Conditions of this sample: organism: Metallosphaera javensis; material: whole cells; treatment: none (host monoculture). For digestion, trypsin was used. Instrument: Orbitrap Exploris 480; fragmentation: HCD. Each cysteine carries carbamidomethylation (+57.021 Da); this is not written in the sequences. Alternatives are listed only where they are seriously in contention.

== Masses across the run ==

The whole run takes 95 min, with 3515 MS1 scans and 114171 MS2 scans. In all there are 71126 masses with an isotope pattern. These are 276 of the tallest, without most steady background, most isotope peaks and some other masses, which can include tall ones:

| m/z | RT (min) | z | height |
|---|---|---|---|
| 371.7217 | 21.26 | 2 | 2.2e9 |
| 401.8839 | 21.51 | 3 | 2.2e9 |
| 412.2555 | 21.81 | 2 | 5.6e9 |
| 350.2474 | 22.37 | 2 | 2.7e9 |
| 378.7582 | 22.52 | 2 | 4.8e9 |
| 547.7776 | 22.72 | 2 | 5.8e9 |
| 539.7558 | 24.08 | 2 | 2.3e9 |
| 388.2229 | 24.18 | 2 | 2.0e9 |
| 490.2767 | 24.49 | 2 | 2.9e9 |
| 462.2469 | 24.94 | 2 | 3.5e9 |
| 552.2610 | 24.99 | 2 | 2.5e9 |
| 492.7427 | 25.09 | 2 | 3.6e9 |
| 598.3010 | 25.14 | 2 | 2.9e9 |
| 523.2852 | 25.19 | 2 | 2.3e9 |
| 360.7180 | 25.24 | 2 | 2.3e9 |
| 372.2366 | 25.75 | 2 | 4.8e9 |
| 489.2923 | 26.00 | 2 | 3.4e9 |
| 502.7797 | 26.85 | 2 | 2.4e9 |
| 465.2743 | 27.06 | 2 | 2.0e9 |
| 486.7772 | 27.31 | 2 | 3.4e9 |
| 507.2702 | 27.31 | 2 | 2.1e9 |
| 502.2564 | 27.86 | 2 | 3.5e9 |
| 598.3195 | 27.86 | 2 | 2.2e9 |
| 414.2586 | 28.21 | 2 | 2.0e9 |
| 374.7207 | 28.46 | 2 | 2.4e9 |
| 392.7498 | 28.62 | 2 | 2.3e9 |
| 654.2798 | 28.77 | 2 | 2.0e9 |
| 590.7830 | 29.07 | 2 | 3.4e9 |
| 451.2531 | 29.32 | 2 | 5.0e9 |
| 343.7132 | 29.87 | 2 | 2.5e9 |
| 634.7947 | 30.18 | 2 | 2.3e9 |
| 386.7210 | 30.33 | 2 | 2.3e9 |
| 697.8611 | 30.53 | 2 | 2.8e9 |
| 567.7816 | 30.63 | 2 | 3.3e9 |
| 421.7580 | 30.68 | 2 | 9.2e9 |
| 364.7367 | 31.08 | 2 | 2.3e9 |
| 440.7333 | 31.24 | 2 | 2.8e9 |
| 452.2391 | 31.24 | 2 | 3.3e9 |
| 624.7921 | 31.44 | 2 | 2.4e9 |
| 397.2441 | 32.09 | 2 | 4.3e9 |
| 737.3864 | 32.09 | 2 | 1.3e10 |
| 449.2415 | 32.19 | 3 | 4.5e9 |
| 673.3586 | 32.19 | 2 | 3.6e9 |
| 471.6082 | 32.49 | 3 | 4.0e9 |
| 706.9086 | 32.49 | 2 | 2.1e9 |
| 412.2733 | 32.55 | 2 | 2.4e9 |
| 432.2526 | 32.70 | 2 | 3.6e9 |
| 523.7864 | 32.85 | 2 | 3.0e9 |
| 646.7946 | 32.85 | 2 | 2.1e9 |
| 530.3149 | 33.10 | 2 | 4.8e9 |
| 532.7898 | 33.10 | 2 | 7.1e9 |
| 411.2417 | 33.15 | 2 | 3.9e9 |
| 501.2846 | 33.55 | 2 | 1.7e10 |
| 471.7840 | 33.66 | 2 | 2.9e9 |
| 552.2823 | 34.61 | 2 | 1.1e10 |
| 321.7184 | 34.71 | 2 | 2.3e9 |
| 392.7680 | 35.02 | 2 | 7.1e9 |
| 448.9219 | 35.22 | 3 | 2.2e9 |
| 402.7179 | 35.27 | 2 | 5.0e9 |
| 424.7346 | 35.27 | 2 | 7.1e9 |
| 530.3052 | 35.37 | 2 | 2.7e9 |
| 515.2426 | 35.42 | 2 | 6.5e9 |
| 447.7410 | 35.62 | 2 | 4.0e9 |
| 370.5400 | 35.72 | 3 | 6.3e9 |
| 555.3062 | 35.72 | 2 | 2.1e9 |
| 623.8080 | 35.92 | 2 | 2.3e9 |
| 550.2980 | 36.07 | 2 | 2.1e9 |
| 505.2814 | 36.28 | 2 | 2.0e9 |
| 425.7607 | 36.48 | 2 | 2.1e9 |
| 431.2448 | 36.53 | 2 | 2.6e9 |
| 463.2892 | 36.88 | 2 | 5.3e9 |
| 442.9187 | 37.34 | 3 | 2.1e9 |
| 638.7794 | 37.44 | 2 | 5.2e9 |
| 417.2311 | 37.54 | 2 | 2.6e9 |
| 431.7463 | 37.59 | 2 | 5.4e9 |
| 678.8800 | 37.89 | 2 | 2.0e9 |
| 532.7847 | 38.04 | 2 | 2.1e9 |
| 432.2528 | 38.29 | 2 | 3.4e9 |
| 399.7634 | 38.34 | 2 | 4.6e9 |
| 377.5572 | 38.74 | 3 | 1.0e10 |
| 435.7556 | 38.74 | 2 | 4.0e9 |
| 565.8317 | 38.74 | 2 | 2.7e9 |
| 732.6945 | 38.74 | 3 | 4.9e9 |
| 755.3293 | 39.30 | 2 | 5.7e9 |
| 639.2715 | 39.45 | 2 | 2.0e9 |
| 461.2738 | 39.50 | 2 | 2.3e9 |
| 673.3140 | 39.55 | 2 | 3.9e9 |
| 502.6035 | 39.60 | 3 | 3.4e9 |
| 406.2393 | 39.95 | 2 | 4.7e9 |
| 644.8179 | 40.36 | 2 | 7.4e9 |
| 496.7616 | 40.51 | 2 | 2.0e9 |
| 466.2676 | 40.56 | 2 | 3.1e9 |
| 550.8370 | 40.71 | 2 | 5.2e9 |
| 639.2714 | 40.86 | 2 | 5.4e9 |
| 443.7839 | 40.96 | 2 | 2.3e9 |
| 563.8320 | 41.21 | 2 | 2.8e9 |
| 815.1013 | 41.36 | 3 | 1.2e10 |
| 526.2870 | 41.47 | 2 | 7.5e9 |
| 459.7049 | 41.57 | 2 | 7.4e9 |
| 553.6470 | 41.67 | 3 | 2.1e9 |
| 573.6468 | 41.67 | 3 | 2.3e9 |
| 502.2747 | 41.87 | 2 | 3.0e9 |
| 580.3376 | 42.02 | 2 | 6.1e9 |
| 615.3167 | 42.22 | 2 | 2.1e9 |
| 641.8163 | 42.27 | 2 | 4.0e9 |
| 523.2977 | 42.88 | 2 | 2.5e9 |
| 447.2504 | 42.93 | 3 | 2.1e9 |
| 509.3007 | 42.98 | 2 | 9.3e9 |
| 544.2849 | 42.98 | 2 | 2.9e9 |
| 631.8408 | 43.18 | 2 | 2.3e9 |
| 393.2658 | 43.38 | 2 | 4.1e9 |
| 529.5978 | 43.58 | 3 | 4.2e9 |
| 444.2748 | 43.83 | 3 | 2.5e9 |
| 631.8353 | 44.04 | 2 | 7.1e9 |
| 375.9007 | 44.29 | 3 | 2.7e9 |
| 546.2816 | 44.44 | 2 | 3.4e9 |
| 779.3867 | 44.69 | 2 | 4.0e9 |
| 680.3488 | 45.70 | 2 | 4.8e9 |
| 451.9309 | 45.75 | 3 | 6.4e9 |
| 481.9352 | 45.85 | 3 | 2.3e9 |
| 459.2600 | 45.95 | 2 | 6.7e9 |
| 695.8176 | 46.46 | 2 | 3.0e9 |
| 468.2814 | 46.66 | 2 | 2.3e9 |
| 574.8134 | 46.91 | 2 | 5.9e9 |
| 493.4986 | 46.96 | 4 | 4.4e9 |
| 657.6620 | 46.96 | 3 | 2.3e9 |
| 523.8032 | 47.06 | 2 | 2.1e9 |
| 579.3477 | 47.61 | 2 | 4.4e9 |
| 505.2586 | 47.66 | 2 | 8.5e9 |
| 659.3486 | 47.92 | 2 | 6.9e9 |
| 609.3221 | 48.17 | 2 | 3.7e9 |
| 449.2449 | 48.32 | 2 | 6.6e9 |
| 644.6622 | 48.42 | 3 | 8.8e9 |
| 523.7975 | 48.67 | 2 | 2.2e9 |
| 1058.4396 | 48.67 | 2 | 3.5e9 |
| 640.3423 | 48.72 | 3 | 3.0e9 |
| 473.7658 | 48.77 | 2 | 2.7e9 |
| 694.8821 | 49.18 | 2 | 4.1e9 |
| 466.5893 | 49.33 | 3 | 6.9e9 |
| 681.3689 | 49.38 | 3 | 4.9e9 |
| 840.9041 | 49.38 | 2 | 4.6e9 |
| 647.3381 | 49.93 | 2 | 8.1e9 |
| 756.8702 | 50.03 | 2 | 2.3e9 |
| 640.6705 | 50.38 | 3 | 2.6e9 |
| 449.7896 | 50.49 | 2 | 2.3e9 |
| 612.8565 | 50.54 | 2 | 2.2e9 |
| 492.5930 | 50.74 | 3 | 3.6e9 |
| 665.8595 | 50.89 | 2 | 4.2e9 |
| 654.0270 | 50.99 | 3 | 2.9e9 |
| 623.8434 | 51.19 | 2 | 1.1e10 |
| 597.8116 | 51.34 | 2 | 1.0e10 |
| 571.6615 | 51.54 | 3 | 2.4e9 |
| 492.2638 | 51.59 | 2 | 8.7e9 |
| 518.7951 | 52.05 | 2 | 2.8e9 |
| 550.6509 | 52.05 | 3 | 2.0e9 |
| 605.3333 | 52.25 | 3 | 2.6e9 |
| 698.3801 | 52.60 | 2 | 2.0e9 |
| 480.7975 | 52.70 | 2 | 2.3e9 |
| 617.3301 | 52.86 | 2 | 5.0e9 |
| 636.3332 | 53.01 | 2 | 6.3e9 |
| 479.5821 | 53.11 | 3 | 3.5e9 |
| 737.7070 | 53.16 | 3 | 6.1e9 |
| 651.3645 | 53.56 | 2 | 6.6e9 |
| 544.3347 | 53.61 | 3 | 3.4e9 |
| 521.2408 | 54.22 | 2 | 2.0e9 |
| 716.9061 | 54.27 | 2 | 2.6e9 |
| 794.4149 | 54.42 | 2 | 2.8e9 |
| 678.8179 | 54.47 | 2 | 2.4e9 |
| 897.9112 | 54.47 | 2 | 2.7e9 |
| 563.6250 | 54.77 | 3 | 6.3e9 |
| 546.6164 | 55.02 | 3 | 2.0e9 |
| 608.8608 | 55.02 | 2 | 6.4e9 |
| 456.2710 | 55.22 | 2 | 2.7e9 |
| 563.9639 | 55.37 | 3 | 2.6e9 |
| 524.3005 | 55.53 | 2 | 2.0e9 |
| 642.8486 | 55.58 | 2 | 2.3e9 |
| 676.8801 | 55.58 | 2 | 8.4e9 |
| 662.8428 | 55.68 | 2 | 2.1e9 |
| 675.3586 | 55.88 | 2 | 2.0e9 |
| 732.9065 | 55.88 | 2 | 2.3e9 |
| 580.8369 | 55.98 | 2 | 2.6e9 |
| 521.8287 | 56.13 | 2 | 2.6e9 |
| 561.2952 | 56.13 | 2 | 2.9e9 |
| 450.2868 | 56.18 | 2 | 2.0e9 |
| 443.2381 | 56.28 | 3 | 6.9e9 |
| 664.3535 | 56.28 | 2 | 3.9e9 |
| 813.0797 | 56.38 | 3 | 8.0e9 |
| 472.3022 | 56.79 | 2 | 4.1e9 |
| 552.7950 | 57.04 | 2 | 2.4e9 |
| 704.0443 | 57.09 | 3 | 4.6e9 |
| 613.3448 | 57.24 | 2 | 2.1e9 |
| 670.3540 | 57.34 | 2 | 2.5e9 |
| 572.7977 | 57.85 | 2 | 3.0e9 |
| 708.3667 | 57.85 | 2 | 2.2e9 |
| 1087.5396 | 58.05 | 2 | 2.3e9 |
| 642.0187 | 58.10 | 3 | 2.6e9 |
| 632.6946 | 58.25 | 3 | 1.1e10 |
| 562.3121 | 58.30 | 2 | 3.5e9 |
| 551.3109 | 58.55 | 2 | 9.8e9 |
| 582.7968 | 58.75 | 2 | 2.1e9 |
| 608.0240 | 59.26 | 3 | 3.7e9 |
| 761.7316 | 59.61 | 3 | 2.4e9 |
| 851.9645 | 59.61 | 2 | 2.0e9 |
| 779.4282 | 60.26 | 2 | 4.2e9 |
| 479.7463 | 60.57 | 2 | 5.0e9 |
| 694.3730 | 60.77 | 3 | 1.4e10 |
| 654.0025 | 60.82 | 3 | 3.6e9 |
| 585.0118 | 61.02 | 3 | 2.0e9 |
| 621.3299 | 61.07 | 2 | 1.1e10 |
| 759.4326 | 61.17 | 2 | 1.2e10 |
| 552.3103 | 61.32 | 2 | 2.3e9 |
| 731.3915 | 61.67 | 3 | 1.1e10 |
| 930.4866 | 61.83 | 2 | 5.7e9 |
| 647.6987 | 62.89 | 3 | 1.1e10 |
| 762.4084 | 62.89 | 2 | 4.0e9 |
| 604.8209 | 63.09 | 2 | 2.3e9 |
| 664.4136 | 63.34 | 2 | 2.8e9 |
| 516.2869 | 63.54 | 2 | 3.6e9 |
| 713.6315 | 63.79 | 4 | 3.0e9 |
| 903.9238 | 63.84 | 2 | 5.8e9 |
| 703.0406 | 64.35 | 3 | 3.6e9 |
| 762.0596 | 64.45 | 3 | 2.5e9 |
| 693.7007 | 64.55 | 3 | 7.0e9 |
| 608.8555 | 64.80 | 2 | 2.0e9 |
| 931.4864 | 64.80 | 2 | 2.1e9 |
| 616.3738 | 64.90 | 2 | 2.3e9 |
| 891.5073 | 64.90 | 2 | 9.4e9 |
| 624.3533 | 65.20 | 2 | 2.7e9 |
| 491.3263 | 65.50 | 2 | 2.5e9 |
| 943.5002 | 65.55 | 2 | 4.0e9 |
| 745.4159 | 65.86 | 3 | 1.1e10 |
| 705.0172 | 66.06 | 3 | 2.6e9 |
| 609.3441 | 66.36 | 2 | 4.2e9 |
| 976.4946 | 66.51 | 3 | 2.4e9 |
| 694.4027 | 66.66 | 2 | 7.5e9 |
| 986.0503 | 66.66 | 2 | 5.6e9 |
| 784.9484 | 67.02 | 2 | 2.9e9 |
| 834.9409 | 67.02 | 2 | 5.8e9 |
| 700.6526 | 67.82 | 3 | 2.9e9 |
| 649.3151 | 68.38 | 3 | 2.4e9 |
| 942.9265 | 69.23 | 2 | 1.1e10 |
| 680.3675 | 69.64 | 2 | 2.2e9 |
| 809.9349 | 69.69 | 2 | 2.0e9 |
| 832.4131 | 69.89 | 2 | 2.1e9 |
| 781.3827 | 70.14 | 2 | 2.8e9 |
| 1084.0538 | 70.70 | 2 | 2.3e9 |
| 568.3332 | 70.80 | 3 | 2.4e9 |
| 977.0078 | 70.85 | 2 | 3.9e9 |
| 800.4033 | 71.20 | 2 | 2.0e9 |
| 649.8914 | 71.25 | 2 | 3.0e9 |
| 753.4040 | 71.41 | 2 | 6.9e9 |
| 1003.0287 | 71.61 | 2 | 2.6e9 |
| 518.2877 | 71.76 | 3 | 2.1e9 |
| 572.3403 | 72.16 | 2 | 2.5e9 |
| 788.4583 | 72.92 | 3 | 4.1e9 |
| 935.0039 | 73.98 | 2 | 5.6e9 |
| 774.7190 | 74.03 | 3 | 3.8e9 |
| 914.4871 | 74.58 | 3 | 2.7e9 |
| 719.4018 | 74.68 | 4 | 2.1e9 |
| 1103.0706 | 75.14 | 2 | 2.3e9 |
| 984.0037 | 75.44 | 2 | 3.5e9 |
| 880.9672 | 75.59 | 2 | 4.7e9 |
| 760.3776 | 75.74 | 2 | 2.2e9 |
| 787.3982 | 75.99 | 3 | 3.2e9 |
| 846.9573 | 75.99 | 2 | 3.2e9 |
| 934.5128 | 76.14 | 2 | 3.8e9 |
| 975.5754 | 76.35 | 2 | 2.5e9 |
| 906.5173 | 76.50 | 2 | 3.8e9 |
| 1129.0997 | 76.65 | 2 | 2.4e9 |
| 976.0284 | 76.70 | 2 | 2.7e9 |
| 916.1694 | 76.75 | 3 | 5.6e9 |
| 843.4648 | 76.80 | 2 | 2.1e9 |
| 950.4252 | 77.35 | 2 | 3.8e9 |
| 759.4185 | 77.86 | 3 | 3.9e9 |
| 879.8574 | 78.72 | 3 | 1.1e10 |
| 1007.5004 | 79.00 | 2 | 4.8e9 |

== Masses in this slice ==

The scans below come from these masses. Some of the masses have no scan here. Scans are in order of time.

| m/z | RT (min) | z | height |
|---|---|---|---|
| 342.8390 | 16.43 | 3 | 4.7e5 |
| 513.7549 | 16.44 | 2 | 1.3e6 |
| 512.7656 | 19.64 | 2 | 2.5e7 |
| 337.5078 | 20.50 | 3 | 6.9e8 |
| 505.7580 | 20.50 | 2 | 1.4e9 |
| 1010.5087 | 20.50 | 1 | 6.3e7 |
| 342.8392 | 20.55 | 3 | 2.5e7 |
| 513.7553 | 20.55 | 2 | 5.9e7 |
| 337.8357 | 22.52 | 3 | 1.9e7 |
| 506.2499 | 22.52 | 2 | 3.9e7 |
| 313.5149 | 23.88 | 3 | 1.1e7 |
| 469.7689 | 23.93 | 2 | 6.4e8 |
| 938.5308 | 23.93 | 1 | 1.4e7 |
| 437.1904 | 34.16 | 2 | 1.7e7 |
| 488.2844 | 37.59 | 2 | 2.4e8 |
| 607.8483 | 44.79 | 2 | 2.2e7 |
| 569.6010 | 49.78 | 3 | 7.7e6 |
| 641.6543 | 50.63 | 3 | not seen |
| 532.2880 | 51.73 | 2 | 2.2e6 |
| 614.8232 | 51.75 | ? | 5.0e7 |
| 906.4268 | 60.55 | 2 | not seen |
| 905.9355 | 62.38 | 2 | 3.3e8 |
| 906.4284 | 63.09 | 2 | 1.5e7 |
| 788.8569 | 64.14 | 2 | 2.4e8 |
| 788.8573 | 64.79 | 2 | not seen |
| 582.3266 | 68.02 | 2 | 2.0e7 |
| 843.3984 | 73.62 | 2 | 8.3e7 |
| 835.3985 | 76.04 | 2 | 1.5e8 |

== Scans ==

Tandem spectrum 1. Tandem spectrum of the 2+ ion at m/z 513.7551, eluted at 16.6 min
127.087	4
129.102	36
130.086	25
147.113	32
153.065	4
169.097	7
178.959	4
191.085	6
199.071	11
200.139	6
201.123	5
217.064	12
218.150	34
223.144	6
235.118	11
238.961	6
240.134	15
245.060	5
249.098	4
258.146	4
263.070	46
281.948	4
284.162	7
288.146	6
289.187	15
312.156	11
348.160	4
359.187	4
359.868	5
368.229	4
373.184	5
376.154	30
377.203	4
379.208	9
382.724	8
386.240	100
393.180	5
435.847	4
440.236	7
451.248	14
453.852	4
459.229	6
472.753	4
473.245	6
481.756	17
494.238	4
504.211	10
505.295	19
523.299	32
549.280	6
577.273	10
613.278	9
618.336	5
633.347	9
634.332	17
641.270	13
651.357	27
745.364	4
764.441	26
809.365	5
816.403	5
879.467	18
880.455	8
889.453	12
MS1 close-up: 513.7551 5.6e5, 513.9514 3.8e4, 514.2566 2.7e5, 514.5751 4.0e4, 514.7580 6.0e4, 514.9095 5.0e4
Matches:
1) M(+15.99)DLQHPAAK (99%)
Labelled peaks:
ion	m/z
y1	147.113
y2	218.150
y3	289.187
y4	386.240
y5	523.299
y6	651.357
y7	764.441
y7^2+	382.724
y8	879.467
y8^2+	440.236
b2	263.070
b3	376.154
b4	504.211
b5	641.270
b7	809.365
y1-H2O	129.102
y1-NH3	130.086
y2-H2O	200.139
y2-NH3	201.123
y4-H2O	368.229
y6-NH3	634.332
b2-CH4SO	199.071
b2-H2O	245.060
b3-CH4SO	312.156
b5-CH4SO	577.273
b7-CH4SO	745.364
b8-CH4SO	816.403
a3	348.160
a5	613.278
p-CH4SO^2+	481.756
internal-PA	169.097
internal-HP	235.118
internal-PAA	240.134
internal-LQH	379.208
internal-DLQH	494.238

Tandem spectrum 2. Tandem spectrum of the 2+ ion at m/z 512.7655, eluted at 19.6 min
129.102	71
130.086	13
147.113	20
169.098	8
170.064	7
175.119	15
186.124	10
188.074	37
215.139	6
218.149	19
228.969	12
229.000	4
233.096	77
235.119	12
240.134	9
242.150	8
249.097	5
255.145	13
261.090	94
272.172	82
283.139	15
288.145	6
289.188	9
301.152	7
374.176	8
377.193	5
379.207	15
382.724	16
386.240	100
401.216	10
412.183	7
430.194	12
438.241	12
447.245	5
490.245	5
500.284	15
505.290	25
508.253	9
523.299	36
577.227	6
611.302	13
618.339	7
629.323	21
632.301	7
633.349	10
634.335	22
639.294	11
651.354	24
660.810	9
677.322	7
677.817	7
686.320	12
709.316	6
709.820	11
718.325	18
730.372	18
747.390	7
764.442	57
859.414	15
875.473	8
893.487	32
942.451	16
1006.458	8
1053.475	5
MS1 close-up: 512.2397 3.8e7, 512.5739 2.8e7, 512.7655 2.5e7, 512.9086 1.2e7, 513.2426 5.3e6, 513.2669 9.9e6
Matches: unknown

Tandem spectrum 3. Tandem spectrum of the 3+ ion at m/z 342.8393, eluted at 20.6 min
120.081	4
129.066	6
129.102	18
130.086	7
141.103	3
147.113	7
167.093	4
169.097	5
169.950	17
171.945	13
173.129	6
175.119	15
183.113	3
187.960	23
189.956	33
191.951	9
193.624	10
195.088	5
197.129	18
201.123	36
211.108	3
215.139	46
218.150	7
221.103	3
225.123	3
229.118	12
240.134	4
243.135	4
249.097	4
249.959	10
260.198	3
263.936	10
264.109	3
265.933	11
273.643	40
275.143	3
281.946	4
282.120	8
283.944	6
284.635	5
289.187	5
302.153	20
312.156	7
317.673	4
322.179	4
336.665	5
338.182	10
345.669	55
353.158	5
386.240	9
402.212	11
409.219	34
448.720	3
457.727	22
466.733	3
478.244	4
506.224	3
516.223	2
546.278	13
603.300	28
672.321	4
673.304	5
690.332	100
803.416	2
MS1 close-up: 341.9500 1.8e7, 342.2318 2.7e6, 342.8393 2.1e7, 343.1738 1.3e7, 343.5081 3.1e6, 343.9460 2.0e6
Same neutral mass as scan 1, at another charge, but 4 min later. Shared peaks include that scan's y1, y2, y3 and y4.
Matches:
1) M(+15.99)DLQHPAAK (90%)
Labelled peaks:
ion	m/z
y1	147.113
y2	218.150
y3	289.187
y4	386.240
y4^2+	193.624
y1-H2O	129.102
y1-NH3	130.086
y2-NH3	201.123
y6-NH3^2+	317.673
b3-CH4SO	312.156

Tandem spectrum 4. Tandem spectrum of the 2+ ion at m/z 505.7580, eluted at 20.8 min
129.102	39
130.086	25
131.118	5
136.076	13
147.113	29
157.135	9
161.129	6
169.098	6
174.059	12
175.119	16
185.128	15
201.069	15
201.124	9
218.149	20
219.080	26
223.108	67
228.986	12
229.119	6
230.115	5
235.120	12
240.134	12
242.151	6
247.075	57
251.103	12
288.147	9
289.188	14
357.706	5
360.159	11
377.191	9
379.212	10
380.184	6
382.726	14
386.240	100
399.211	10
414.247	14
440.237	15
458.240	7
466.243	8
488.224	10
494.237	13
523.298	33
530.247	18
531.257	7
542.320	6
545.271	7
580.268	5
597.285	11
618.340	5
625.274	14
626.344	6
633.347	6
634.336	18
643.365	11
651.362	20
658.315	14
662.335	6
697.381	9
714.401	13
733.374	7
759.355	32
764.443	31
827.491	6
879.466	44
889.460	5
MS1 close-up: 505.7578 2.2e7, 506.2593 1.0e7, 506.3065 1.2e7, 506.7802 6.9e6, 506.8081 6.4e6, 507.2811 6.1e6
Compared with scan 1, the neutral mass is about 15.99 Da lighter. Shared peaks include that scan's y3, y4, y5, y6, y7, y7^2+, y8 and y8^2+. Shifted by that mass: that scan's b2 to 247.075, b3 to 360.159, b4 to 488.224, b5 to 625.274.
Matches:
1) MDLQHPAAK (99%)
Labelled peaks:
ion	m/z
y1	147.113
y2	218.149
y3	289.188
y4	386.240
y5	523.298
y6	651.362
y7	764.443
y7^2+	382.726
y8	879.466
y8^2+	440.237
b2	247.075
b3	360.159
b4	488.224
b5	625.274
y1-H2O	129.102
y1-NH3	130.086
y2-NH3	201.124
y6-NH3	634.336
a2	219.080
a5	597.285
internal-PA	169.098
internal-DL	229.119
internal-HP	235.120
internal-PAA	240.134
internal-LQ	242.151
internal-HPAA	377.191
internal-LQH	379.212
internal-DLQH	494.237

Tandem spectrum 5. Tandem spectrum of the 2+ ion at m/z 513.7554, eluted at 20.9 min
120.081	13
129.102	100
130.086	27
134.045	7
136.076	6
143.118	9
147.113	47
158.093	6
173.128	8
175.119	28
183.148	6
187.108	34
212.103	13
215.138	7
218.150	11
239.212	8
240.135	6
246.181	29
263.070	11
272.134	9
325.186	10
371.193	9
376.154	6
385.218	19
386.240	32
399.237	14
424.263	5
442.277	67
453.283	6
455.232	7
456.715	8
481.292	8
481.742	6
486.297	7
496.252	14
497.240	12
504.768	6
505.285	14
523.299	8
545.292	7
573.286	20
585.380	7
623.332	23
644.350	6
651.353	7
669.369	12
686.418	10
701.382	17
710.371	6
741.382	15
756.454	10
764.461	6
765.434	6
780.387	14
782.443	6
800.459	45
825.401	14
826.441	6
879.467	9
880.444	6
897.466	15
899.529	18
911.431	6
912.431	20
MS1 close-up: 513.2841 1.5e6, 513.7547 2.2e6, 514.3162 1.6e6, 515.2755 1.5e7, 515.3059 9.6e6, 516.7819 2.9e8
The same neutral mass as scan 3, at another charge and at about the same time. Shared peaks include scan 3's y1, y2 and y4.
Matches:
1) M(+15.99)DLQHPAAK (99%)
Labelled peaks:
ion	m/z
y1	147.113
y2	218.150
y4	386.240
y5	523.299
y6	651.353
y8	879.467
b2	263.070
b3	376.154
y1-H2O	129.102
y1-NH3	130.086

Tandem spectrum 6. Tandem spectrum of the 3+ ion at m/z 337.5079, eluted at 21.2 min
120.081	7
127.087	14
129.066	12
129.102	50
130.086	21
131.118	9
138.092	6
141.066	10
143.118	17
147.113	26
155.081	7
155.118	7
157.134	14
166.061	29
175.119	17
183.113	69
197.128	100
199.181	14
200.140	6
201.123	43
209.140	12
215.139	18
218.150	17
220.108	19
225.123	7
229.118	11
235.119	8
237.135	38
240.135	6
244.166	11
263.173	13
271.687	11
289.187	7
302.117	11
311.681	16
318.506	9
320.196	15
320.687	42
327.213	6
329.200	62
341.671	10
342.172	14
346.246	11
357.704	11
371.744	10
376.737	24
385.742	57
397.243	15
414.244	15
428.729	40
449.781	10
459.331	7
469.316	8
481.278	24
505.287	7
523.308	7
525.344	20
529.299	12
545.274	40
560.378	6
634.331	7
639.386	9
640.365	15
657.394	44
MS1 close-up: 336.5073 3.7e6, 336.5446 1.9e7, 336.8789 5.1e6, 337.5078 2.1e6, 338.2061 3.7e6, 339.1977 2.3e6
Same neutral mass as scan 4, at another charge and at about the same time. The peaks in common include that scan's y1, y2, y3 and y5.
Matches:
1) MDLQHPAAK (90%)
Labelled peaks:
ion	m/z
y1	147.113
y2	218.150
y3	289.187
y5	523.308
y1-H2O	129.102
y1-NH3	130.086
y2-H2O	200.140
y2-NH3	201.123
y6-NH3	634.331

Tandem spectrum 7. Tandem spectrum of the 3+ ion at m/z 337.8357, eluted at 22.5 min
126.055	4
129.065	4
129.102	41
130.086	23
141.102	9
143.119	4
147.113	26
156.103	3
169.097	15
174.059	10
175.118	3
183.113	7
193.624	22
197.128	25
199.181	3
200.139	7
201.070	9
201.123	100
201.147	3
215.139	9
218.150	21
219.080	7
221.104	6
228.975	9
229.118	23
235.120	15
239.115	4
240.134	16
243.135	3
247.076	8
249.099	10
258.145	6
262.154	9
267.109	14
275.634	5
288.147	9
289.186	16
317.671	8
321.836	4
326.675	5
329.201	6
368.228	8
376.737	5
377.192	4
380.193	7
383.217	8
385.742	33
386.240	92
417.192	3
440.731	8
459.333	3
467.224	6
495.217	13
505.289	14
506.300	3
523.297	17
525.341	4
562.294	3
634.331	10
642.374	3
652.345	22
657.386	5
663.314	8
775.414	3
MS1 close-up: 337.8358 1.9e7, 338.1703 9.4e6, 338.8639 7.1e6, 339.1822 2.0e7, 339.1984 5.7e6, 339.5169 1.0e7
Compared with scan 6, this peptide measures about 0.98 Da heavier. The peaks in common include scan 6's y1, y2, y3 and y5.
Matches:
1) MDLQ(+0.98)HPAAK (99%)
Labelled peaks:
ion	m/z
y1	147.113
y2	218.150
y3	289.186
y4	386.240
y4^2+	193.624
y5	523.297
y5^2+	262.154
y6	652.345
y6^2+	326.675
y7^2+	383.217
y8^2+	440.731
b2	247.076
y1-H2O	129.102
y1-NH3	130.086
y2-H2O	200.139
y2-NH3	201.123
y4-H2O	368.228
a2	219.080
internal-PA-CO	141.102
internal-PA	169.097
internal-LQ(+0.98)-CO	215.139
internal-DL	229.118
internal-HP	235.120
internal-Q(+0.98)H-CO	239.115
internal-PAA	240.134
internal-LQ(+0.98)	243.135
internal-Q(+0.98)H	267.109
internal-HPAA	377.192
internal-LQ(+0.98)H	380.193
internal-DLQ(+0.98)H	495.217

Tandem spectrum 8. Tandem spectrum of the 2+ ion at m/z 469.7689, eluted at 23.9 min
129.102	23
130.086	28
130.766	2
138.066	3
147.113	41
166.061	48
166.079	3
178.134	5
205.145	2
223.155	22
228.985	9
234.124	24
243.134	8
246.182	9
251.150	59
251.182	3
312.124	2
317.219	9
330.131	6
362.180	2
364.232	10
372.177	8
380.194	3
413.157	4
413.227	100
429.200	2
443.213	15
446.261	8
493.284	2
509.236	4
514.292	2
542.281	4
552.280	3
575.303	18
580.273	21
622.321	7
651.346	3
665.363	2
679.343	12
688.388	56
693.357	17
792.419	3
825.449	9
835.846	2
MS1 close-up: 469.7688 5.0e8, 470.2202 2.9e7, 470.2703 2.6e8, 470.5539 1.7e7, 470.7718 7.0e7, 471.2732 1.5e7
Matches:
1) IEHELGLK (99%)
Labelled peaks:
ion	m/z
y1	147.113
y3	317.219
y7	825.449
y7^2+	413.227
b2	243.134
b3	380.194
b4	509.236
b5	622.321
b6	679.343
b7	792.419
y1-H2O	129.102
y1-NH3	130.086
b3-H2O	362.180
a6	651.346

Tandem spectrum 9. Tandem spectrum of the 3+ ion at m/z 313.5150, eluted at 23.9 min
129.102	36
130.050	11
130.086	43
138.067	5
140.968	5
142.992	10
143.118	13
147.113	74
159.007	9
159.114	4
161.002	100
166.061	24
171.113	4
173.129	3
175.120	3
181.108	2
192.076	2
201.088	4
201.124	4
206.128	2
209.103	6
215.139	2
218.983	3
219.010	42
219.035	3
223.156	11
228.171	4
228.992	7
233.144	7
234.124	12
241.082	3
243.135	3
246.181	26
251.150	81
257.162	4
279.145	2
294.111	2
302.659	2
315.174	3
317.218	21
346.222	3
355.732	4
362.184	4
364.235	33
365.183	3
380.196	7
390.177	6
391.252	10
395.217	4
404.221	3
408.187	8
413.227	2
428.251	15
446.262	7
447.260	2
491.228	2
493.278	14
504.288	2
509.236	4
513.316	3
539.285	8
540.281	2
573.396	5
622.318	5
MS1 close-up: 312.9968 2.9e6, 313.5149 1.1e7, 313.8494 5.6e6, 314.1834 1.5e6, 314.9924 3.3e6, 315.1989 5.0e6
The same neutral mass as scan 8, at another charge and at about the same time. Recurring here: scan 8's b2, b3, b4, b5, y1, y3 and y7^2+.
Matches:
1) IEHELGLK (95%)
Labelled peaks:
ion	m/z
y1	147.113
y3	317.218
y3^2+	159.114
y7^2+	413.227
b2	243.135
b3	380.196
b4	509.236
b5	622.318
y1-H2O	129.102
y1-NH3	130.086
y7-H2O^2+	404.221
b3-H2O	362.184
b4-H2O	491.228
b5-H2O^2+	302.659
a2	215.139

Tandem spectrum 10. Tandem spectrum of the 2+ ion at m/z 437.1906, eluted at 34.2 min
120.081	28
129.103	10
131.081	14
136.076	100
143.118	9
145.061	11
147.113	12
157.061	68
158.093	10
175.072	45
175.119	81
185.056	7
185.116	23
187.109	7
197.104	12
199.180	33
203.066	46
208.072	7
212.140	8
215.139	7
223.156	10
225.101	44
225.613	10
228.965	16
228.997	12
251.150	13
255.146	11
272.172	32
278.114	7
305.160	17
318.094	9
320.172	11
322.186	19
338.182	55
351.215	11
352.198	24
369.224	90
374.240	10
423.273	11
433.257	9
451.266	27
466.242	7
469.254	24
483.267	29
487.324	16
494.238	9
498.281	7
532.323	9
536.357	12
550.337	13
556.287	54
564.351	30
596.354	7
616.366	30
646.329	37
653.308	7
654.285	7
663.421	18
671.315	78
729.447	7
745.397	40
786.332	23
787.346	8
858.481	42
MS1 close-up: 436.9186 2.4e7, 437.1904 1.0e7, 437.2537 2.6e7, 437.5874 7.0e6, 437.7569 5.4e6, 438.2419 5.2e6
Matches:
1) SDDSFFR (99%)
Labelled peaks:
ion	m/z
y1	175.119
y2	322.186
y3	469.254
y4	556.287
y5	671.315
y6	786.332
b2	203.066
b3	318.094
y1-NH3	158.093
y2-NH3	305.160
y5-H2O	653.308
y5-NH3	654.285
b2-H2O	185.056
a2	175.072
immonium F	120.081

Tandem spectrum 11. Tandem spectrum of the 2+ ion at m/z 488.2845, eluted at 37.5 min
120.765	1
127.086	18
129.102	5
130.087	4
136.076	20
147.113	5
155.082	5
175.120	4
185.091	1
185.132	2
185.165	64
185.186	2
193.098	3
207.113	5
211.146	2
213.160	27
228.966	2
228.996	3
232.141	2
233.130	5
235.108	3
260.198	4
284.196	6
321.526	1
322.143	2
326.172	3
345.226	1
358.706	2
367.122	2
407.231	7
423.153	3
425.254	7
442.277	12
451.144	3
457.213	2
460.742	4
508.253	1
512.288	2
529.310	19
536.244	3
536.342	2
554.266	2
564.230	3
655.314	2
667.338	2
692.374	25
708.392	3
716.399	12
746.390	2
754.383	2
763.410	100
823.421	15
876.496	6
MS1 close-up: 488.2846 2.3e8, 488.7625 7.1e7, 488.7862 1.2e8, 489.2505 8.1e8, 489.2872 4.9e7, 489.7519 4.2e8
Matches:
1) VIAYSPLGR (99%)
Labelled peaks:
ion	m/z
y1	175.120
y2	232.141
y3	345.226
y4	442.277
y5	529.310
y6	692.374
y7	763.410
y8	876.496
b2	213.160
b3	284.196
y4-NH3	425.254
y5-NH3	512.288
y7-NH3	746.390
a2	185.165
internal-SP	185.091
internal-AY-CO	207.113
internal-PL	211.146
internal-AY	235.108
immonium Y	136.076

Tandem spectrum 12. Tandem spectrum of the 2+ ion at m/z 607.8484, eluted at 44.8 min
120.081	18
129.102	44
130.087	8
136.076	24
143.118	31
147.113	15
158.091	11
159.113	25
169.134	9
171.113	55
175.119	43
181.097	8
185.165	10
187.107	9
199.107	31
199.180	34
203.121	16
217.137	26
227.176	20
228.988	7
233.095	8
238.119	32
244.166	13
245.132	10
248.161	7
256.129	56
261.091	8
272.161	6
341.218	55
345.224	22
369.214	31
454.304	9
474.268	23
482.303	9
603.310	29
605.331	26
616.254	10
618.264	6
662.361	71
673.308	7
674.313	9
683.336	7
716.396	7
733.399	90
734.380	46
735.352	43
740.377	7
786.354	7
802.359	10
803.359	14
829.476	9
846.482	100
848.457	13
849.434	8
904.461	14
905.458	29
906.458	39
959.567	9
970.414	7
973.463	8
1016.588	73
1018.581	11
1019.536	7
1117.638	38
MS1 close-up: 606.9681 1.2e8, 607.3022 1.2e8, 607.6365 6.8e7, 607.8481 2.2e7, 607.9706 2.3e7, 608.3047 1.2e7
Matches:
1) PTGILAGPYAVR (99%)
Labelled peaks:
ion	m/z
y1	175.119
y3	345.224
y6	662.361
y7	733.399
y8	846.482
y9	959.567
y10	1016.588
y11	1117.638
b2	199.107
b3	256.129
b4	369.214
b5	482.303
y1-NH3	158.091
b2-H2O	181.097
b3-H2O	238.119
a2	171.113
a4	341.218
a5	454.304
internal-IL-CO	199.180
internal-IL	227.176
internal-TGI	272.161
immonium Y	136.076

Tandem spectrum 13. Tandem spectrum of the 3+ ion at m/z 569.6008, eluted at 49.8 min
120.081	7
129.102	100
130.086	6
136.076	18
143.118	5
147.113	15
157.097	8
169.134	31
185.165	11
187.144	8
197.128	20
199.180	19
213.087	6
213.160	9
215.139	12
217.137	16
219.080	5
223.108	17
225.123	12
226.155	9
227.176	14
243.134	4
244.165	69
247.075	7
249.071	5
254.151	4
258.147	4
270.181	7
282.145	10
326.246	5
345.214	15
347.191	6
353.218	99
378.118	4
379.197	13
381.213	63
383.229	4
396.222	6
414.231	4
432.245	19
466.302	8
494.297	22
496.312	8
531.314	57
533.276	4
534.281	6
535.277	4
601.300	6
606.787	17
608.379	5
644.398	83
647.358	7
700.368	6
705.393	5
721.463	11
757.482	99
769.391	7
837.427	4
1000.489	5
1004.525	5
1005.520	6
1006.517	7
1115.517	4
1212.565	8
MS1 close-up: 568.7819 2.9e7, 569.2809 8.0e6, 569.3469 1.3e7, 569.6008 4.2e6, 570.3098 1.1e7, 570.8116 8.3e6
Matches:
1) LMSYPDYHVFYGSK (90%)
Labelled peaks:
ion	m/z
y1	147.113
y5	601.300
y6	700.368
y7	837.427
y8	1000.489
y9	1115.517
y10	1212.565
y10^2+	606.787
y1-H2O	129.102
y1-NH3	130.086
a2	217.137
immonium F	120.081
immonium Y	136.076

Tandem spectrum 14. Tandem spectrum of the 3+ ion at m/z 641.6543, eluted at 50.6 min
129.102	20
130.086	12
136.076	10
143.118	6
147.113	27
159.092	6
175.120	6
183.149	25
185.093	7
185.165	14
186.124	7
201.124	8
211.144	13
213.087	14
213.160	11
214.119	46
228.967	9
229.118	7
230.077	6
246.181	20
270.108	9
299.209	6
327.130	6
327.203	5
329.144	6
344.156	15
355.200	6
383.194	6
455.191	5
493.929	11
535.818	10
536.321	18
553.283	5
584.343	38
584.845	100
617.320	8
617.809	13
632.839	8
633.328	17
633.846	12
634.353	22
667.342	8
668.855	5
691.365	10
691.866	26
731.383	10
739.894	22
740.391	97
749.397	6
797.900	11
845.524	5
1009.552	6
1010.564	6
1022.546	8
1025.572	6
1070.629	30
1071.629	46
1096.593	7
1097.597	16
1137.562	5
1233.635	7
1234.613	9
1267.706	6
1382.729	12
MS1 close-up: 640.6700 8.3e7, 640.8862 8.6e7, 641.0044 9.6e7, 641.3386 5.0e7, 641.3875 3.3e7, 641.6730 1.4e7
Matches: unknown

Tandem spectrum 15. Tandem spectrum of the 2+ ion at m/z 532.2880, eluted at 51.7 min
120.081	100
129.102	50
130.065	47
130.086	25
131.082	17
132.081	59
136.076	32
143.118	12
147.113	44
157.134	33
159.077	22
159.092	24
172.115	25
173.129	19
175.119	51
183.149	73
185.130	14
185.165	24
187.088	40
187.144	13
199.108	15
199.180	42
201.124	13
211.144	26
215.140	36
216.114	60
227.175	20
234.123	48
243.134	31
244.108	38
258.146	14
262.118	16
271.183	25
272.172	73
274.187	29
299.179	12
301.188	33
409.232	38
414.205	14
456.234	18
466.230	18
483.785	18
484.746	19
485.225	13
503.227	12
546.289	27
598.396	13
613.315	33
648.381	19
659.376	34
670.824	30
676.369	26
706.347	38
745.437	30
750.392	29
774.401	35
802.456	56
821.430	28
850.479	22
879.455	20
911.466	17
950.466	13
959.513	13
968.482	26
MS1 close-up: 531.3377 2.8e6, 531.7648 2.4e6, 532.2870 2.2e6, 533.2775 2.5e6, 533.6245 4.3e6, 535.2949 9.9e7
Matches:
1) NFGPFINVR (99%)
Labelled peaks:
ion	m/z
y1	175.119
y2	274.187
y5	648.381
y6	745.437
y7	802.456
b2	262.118
b2-H2O	244.108
a2	234.123
immonium F	120.081

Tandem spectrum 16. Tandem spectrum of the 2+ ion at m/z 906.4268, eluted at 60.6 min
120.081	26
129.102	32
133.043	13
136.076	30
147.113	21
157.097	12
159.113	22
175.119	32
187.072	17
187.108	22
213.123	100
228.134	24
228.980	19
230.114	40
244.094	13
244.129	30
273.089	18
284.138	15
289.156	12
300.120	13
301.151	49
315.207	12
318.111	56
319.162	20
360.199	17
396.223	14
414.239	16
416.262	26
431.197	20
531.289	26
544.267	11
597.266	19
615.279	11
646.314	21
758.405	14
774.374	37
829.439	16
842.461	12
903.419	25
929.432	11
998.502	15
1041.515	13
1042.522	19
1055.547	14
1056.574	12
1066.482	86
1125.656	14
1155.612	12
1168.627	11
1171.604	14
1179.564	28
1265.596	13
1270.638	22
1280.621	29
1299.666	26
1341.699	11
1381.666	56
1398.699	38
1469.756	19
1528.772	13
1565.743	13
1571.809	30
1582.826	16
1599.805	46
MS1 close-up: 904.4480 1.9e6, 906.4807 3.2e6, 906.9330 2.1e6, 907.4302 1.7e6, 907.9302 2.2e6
Matches:
1) DAMITTIYEGAN(+0.98)DIQR (99%)
Labelled peaks:
ion	m/z
y1	175.119
y3	416.262
y4	531.289
y5	646.314
y7	774.374
y8	903.419
y9	1066.482
y10	1179.564
y11	1280.621
y12	1381.666
b2	187.072
b3	318.111
b4	431.197
b6-H2O	615.279
internal-GAN(+0.98)	244.094
immonium Y	136.076

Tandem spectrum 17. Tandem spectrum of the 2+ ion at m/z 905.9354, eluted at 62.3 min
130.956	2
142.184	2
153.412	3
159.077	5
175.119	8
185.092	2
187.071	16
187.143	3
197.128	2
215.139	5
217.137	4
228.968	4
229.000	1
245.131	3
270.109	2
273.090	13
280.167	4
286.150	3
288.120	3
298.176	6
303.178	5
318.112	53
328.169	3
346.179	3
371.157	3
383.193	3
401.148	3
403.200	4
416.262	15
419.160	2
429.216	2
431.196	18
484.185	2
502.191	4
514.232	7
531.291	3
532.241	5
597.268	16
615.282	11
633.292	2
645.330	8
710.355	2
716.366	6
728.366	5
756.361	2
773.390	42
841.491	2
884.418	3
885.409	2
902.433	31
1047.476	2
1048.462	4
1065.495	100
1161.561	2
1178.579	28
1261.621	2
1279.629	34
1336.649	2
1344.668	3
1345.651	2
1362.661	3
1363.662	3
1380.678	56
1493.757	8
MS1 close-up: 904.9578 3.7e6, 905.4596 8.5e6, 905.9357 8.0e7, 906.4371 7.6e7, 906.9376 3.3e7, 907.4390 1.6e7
Compared with scan 16, this peptide measures about 0.98 Da lighter. The peaks in common include that scan's b2, b3, b4, y1, y3 and y4. Shifted by that mass: that scan's y5 to 645.330, y7 to 773.390, y8 to 902.433, y9 to 1065.495, y10 to 1178.579.
Matches:
1) DAMITTIYEGANDIQR (99%)
Labelled peaks:
ion	m/z
y1	175.119
y2	303.178
y3	416.262
y4	531.291
y5	645.330
y6	716.366
y7	773.390
y8	902.433
y9	1065.495
y10	1178.579
y11	1279.629
y12	1380.678
y13	1493.757
b2	187.071
b3	318.112
b4	431.196
b5	532.241
b6	633.292
y2-NH3	286.150
y7-NH3	756.361
y8-H2O	884.418
y8-NH3	885.409
y9-H2O	1047.476
y9-NH3	1048.462
y10-NH3	1161.561
y11-H2O	1261.621
y12-H2O	1362.661
b5-H2O	514.232
b6-H2O	615.282
b7-H2O	728.366
a2	159.077
a4	403.200
internal-IT-CO	187.143
internal-IT-H2O	197.128
internal-IT	215.139
internal-MI-CO	217.137
internal-MI	245.131
internal-MIT-H2O	328.169
internal-MIT	346.179
y12-H2O isotope	1363.662

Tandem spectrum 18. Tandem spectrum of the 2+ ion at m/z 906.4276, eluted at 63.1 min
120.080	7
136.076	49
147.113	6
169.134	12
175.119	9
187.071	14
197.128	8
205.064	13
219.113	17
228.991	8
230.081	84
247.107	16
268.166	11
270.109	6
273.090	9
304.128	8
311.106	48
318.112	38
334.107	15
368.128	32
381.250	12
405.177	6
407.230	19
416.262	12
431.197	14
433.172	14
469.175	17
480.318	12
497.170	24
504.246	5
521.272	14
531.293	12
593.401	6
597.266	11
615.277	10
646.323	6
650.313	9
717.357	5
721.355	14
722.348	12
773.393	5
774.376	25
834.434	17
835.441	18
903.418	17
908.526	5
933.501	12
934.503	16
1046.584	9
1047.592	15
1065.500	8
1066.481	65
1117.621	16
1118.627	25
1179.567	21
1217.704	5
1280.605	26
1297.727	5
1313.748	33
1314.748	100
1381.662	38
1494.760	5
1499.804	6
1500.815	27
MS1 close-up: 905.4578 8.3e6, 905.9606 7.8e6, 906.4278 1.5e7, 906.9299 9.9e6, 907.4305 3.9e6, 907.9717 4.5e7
The same precursor as scan 16, but 3 min later. Recurring here: scan 16's y4, y5, y7, y8, y9, y10, y11 and y12.
Matches:
1) DAMITTIYEGAN(+0.98)DIQR (98%)
Labelled peaks:
ion	m/z
y1	175.119
y3	416.262
y4	531.293
y5	646.323
y6	717.357
y7	774.376
y8	903.418
y9	1066.481
y10	1179.567
y11	1280.605
y12	1381.662
b2	187.071
b3	318.112
b4	431.197
b6-H2O	615.277
immonium Y	136.076

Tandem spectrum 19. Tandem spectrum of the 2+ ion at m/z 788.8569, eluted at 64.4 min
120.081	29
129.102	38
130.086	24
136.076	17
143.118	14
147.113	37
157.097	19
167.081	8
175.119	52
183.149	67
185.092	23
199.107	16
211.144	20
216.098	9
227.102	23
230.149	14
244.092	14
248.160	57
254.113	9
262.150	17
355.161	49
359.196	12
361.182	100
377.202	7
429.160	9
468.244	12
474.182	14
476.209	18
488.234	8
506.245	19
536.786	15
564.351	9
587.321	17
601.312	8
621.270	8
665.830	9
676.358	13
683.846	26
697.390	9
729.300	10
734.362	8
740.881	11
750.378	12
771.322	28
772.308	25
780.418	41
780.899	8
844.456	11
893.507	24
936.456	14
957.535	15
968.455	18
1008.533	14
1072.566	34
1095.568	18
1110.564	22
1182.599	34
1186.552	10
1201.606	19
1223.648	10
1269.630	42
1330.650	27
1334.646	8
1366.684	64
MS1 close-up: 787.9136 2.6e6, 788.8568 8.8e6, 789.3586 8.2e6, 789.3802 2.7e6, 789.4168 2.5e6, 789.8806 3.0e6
Matches:
1) NEFSYWYPLDSR (90%)
Labelled peaks:
ion	m/z
y1	175.119
y2	262.150
y6	750.378
y7	936.456
y9	1186.552
b2	244.092
a2	216.098
immonium F	120.081
immonium Y	136.076

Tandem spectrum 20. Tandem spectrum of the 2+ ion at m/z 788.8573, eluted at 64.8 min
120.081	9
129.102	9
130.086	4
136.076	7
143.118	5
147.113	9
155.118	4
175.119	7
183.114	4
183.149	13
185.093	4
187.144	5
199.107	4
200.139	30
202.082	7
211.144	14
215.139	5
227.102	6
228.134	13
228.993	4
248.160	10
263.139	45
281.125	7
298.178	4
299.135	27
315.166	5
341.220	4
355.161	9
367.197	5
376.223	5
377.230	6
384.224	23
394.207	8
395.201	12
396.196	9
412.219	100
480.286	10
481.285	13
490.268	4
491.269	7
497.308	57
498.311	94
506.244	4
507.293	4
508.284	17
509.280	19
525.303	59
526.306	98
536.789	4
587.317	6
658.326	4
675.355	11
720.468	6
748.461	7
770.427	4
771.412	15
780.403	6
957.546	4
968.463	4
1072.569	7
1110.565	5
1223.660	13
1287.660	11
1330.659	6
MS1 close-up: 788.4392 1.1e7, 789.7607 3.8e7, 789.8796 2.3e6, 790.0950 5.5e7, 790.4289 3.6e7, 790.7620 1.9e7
Matches:
1) NEFSYWYPLDSR (90%)
Labelled peaks:
ion	m/z
y1	175.119
y4	490.268
y5	587.317
immonium F	120.081
immonium Y	136.076

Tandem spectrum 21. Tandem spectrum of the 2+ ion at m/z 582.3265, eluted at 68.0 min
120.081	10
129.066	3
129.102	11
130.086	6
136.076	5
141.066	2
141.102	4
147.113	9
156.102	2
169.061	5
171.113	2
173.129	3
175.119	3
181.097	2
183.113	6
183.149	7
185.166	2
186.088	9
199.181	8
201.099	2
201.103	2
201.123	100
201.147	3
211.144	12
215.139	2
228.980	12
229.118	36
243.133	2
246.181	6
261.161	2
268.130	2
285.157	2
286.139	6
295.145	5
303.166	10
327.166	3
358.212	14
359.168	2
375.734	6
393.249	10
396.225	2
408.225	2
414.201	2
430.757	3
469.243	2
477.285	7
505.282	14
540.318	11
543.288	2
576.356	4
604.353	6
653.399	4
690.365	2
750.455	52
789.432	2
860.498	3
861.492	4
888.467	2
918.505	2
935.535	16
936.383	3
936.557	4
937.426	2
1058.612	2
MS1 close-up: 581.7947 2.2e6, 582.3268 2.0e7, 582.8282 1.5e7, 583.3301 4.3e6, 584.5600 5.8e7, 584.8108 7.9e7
Matches:
1) DLGQPLFFVK (99%)
Labelled peaks:
ion	m/z
y1	147.113
y2	246.181
y3	393.249
y4	540.318
y5	653.399
y6	750.455
y6^2+	375.734
y8	935.535
b2	229.118
b3	286.139
b4	414.201
y1-H2O	129.102
y1-NH3	130.086
y7-NH3	861.492
y8-NH3	918.505
b3-H2O	268.130
a2	201.123
internal-LG	171.113
internal-PL-CO	183.149
internal-GQ	186.088
internal-PL	211.144
internal-LF	261.161
internal-FF	295.145
internal-PLF	358.212
internal-LGQP	396.225
internal-PLFF	505.282
internal-PLFFV	604.353
immonium F	120.081

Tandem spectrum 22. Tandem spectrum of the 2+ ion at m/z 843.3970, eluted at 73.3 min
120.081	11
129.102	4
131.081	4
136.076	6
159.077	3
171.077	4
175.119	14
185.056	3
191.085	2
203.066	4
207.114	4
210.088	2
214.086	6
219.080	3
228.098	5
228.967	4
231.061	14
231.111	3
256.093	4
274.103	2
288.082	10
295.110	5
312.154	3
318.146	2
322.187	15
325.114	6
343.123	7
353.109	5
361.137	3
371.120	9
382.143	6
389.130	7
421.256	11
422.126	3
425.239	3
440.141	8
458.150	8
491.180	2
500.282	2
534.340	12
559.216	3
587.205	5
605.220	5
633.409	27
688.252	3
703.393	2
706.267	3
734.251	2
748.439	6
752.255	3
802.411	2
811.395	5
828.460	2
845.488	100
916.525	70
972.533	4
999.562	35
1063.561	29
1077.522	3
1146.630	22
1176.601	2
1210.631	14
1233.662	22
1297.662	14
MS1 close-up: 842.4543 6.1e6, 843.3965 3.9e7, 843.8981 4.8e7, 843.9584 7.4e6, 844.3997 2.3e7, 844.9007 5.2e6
Matches:
1) EDGSSFM(+15.99)APDVLVFR (99%)
Labelled peaks:
ion	m/z
y1	175.119
y2	322.187
y3	421.256
y4	534.340
y5	633.409
y6	748.439
y7	845.488
y8	916.525
y9	1063.561
y10	1210.631
y11	1297.662
b4	389.130
y7-NH3	828.460
y9-CH4SO	999.562
y10-CH4SO	1146.630
y11-CH4SO	1233.662
b4-H2O	371.120
b5-H2O	458.150
b6-H2O	605.220
b7-CH4SO	706.267
b7-H2O	752.255
a3	274.103
a4	361.137
p-CH4SO^2+	811.395
internal-M(+15.99)A-CO	191.085
internal-M(+15.99)A	219.080
internal-FM(+15.99)	295.110
internal-PDV	312.154
internal-SFM(+15.99)	382.143
internal-PDVL	425.239
immonium F	120.081

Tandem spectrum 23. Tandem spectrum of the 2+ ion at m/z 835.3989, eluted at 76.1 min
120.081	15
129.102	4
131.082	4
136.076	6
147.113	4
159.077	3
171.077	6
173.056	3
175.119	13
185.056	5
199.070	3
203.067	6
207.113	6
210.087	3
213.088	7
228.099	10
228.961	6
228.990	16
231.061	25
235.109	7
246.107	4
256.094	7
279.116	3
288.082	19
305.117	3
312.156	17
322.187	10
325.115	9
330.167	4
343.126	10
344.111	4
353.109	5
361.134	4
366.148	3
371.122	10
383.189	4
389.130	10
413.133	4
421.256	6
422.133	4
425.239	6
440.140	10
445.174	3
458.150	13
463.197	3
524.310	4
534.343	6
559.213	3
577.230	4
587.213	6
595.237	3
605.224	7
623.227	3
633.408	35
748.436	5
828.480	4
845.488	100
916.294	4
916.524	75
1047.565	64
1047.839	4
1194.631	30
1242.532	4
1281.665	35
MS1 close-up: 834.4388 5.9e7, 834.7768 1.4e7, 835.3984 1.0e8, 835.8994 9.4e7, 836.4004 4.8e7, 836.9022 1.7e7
Compared with scan 22, this peptide measures about 16.00 Da lighter. The peaks in common include that scan's y1, y2, y3, y4, y5, y6, y7 and y8. Moved by the same mass: scan 22's y9 to 1047.565, y10 to 1194.631, y11 to 1281.665.
Matches:
1) EDGSSFMAPDVLVFR (99%)
Labelled peaks:
ion	m/z
y1	175.119
y2	322.187
y3	421.256
y4	534.343
y5	633.408
y6	748.436
y7	845.488
y8	916.524
y9	1047.565
y10	1194.631
y11	1281.665
b4	389.130
b6	623.227
b4-H2O	371.122
b5-H2O	458.150
b6-H2O	605.224
a4	361.134
a6	595.237
internal-DG	173.056
internal-SF-CO	207.113
internal-PD	213.088
internal-SF	235.109
internal-FM	279.116
internal-PDV	312.156
internal-SFM	366.148
internal-PDVL	425.239
internal-PDVLV	524.310
immonium F	120.081

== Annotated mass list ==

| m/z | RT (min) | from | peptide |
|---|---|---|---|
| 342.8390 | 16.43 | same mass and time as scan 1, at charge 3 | M(+15.99)DLQHPAAK |
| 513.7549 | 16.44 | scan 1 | M(+15.99)DLQHPAAK |
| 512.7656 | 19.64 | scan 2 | unlabelled |
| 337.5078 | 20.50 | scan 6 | MDLQHPAAK |
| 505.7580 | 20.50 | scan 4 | MDLQHPAAK |
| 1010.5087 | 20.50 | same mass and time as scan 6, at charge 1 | MDLQHPAAK |
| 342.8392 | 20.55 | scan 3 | M(+15.99)DLQHPAAK |
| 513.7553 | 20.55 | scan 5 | M(+15.99)DLQHPAAK |
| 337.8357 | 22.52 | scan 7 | MDLQ(+0.98)HPAAK |
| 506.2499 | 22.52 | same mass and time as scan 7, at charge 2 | MDLQ(+0.98)HPAAK |
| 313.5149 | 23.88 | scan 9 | IEHELGLK |
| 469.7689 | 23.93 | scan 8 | IEHELGLK |
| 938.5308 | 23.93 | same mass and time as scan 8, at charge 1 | IEHELGLK |
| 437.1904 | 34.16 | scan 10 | SDDSFFR |
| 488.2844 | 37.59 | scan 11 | VIAYSPLGR |
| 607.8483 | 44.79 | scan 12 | PTGILAGPYAVR |
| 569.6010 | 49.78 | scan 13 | LMSYPDYHVFYGSK |
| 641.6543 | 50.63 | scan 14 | unlabelled |
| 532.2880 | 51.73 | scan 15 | NFGPFINVR |
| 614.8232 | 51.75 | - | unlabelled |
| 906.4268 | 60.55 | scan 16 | DAMITTIYEGAN(+0.98)DIQR |
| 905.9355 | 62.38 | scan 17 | DAMITTIYEGANDIQR |
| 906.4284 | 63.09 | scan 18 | DAMITTIYEGAN(+0.98)DIQR |
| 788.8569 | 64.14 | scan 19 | NEFSYWYPLDSR |
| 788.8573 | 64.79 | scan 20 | NEFSYWYPLDSR |
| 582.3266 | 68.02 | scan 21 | DLGQPLFFVK |
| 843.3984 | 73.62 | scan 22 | EDGSSFM(+15.99)APDVLVFR |
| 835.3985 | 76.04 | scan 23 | EDGSSFMAPDVLVFR |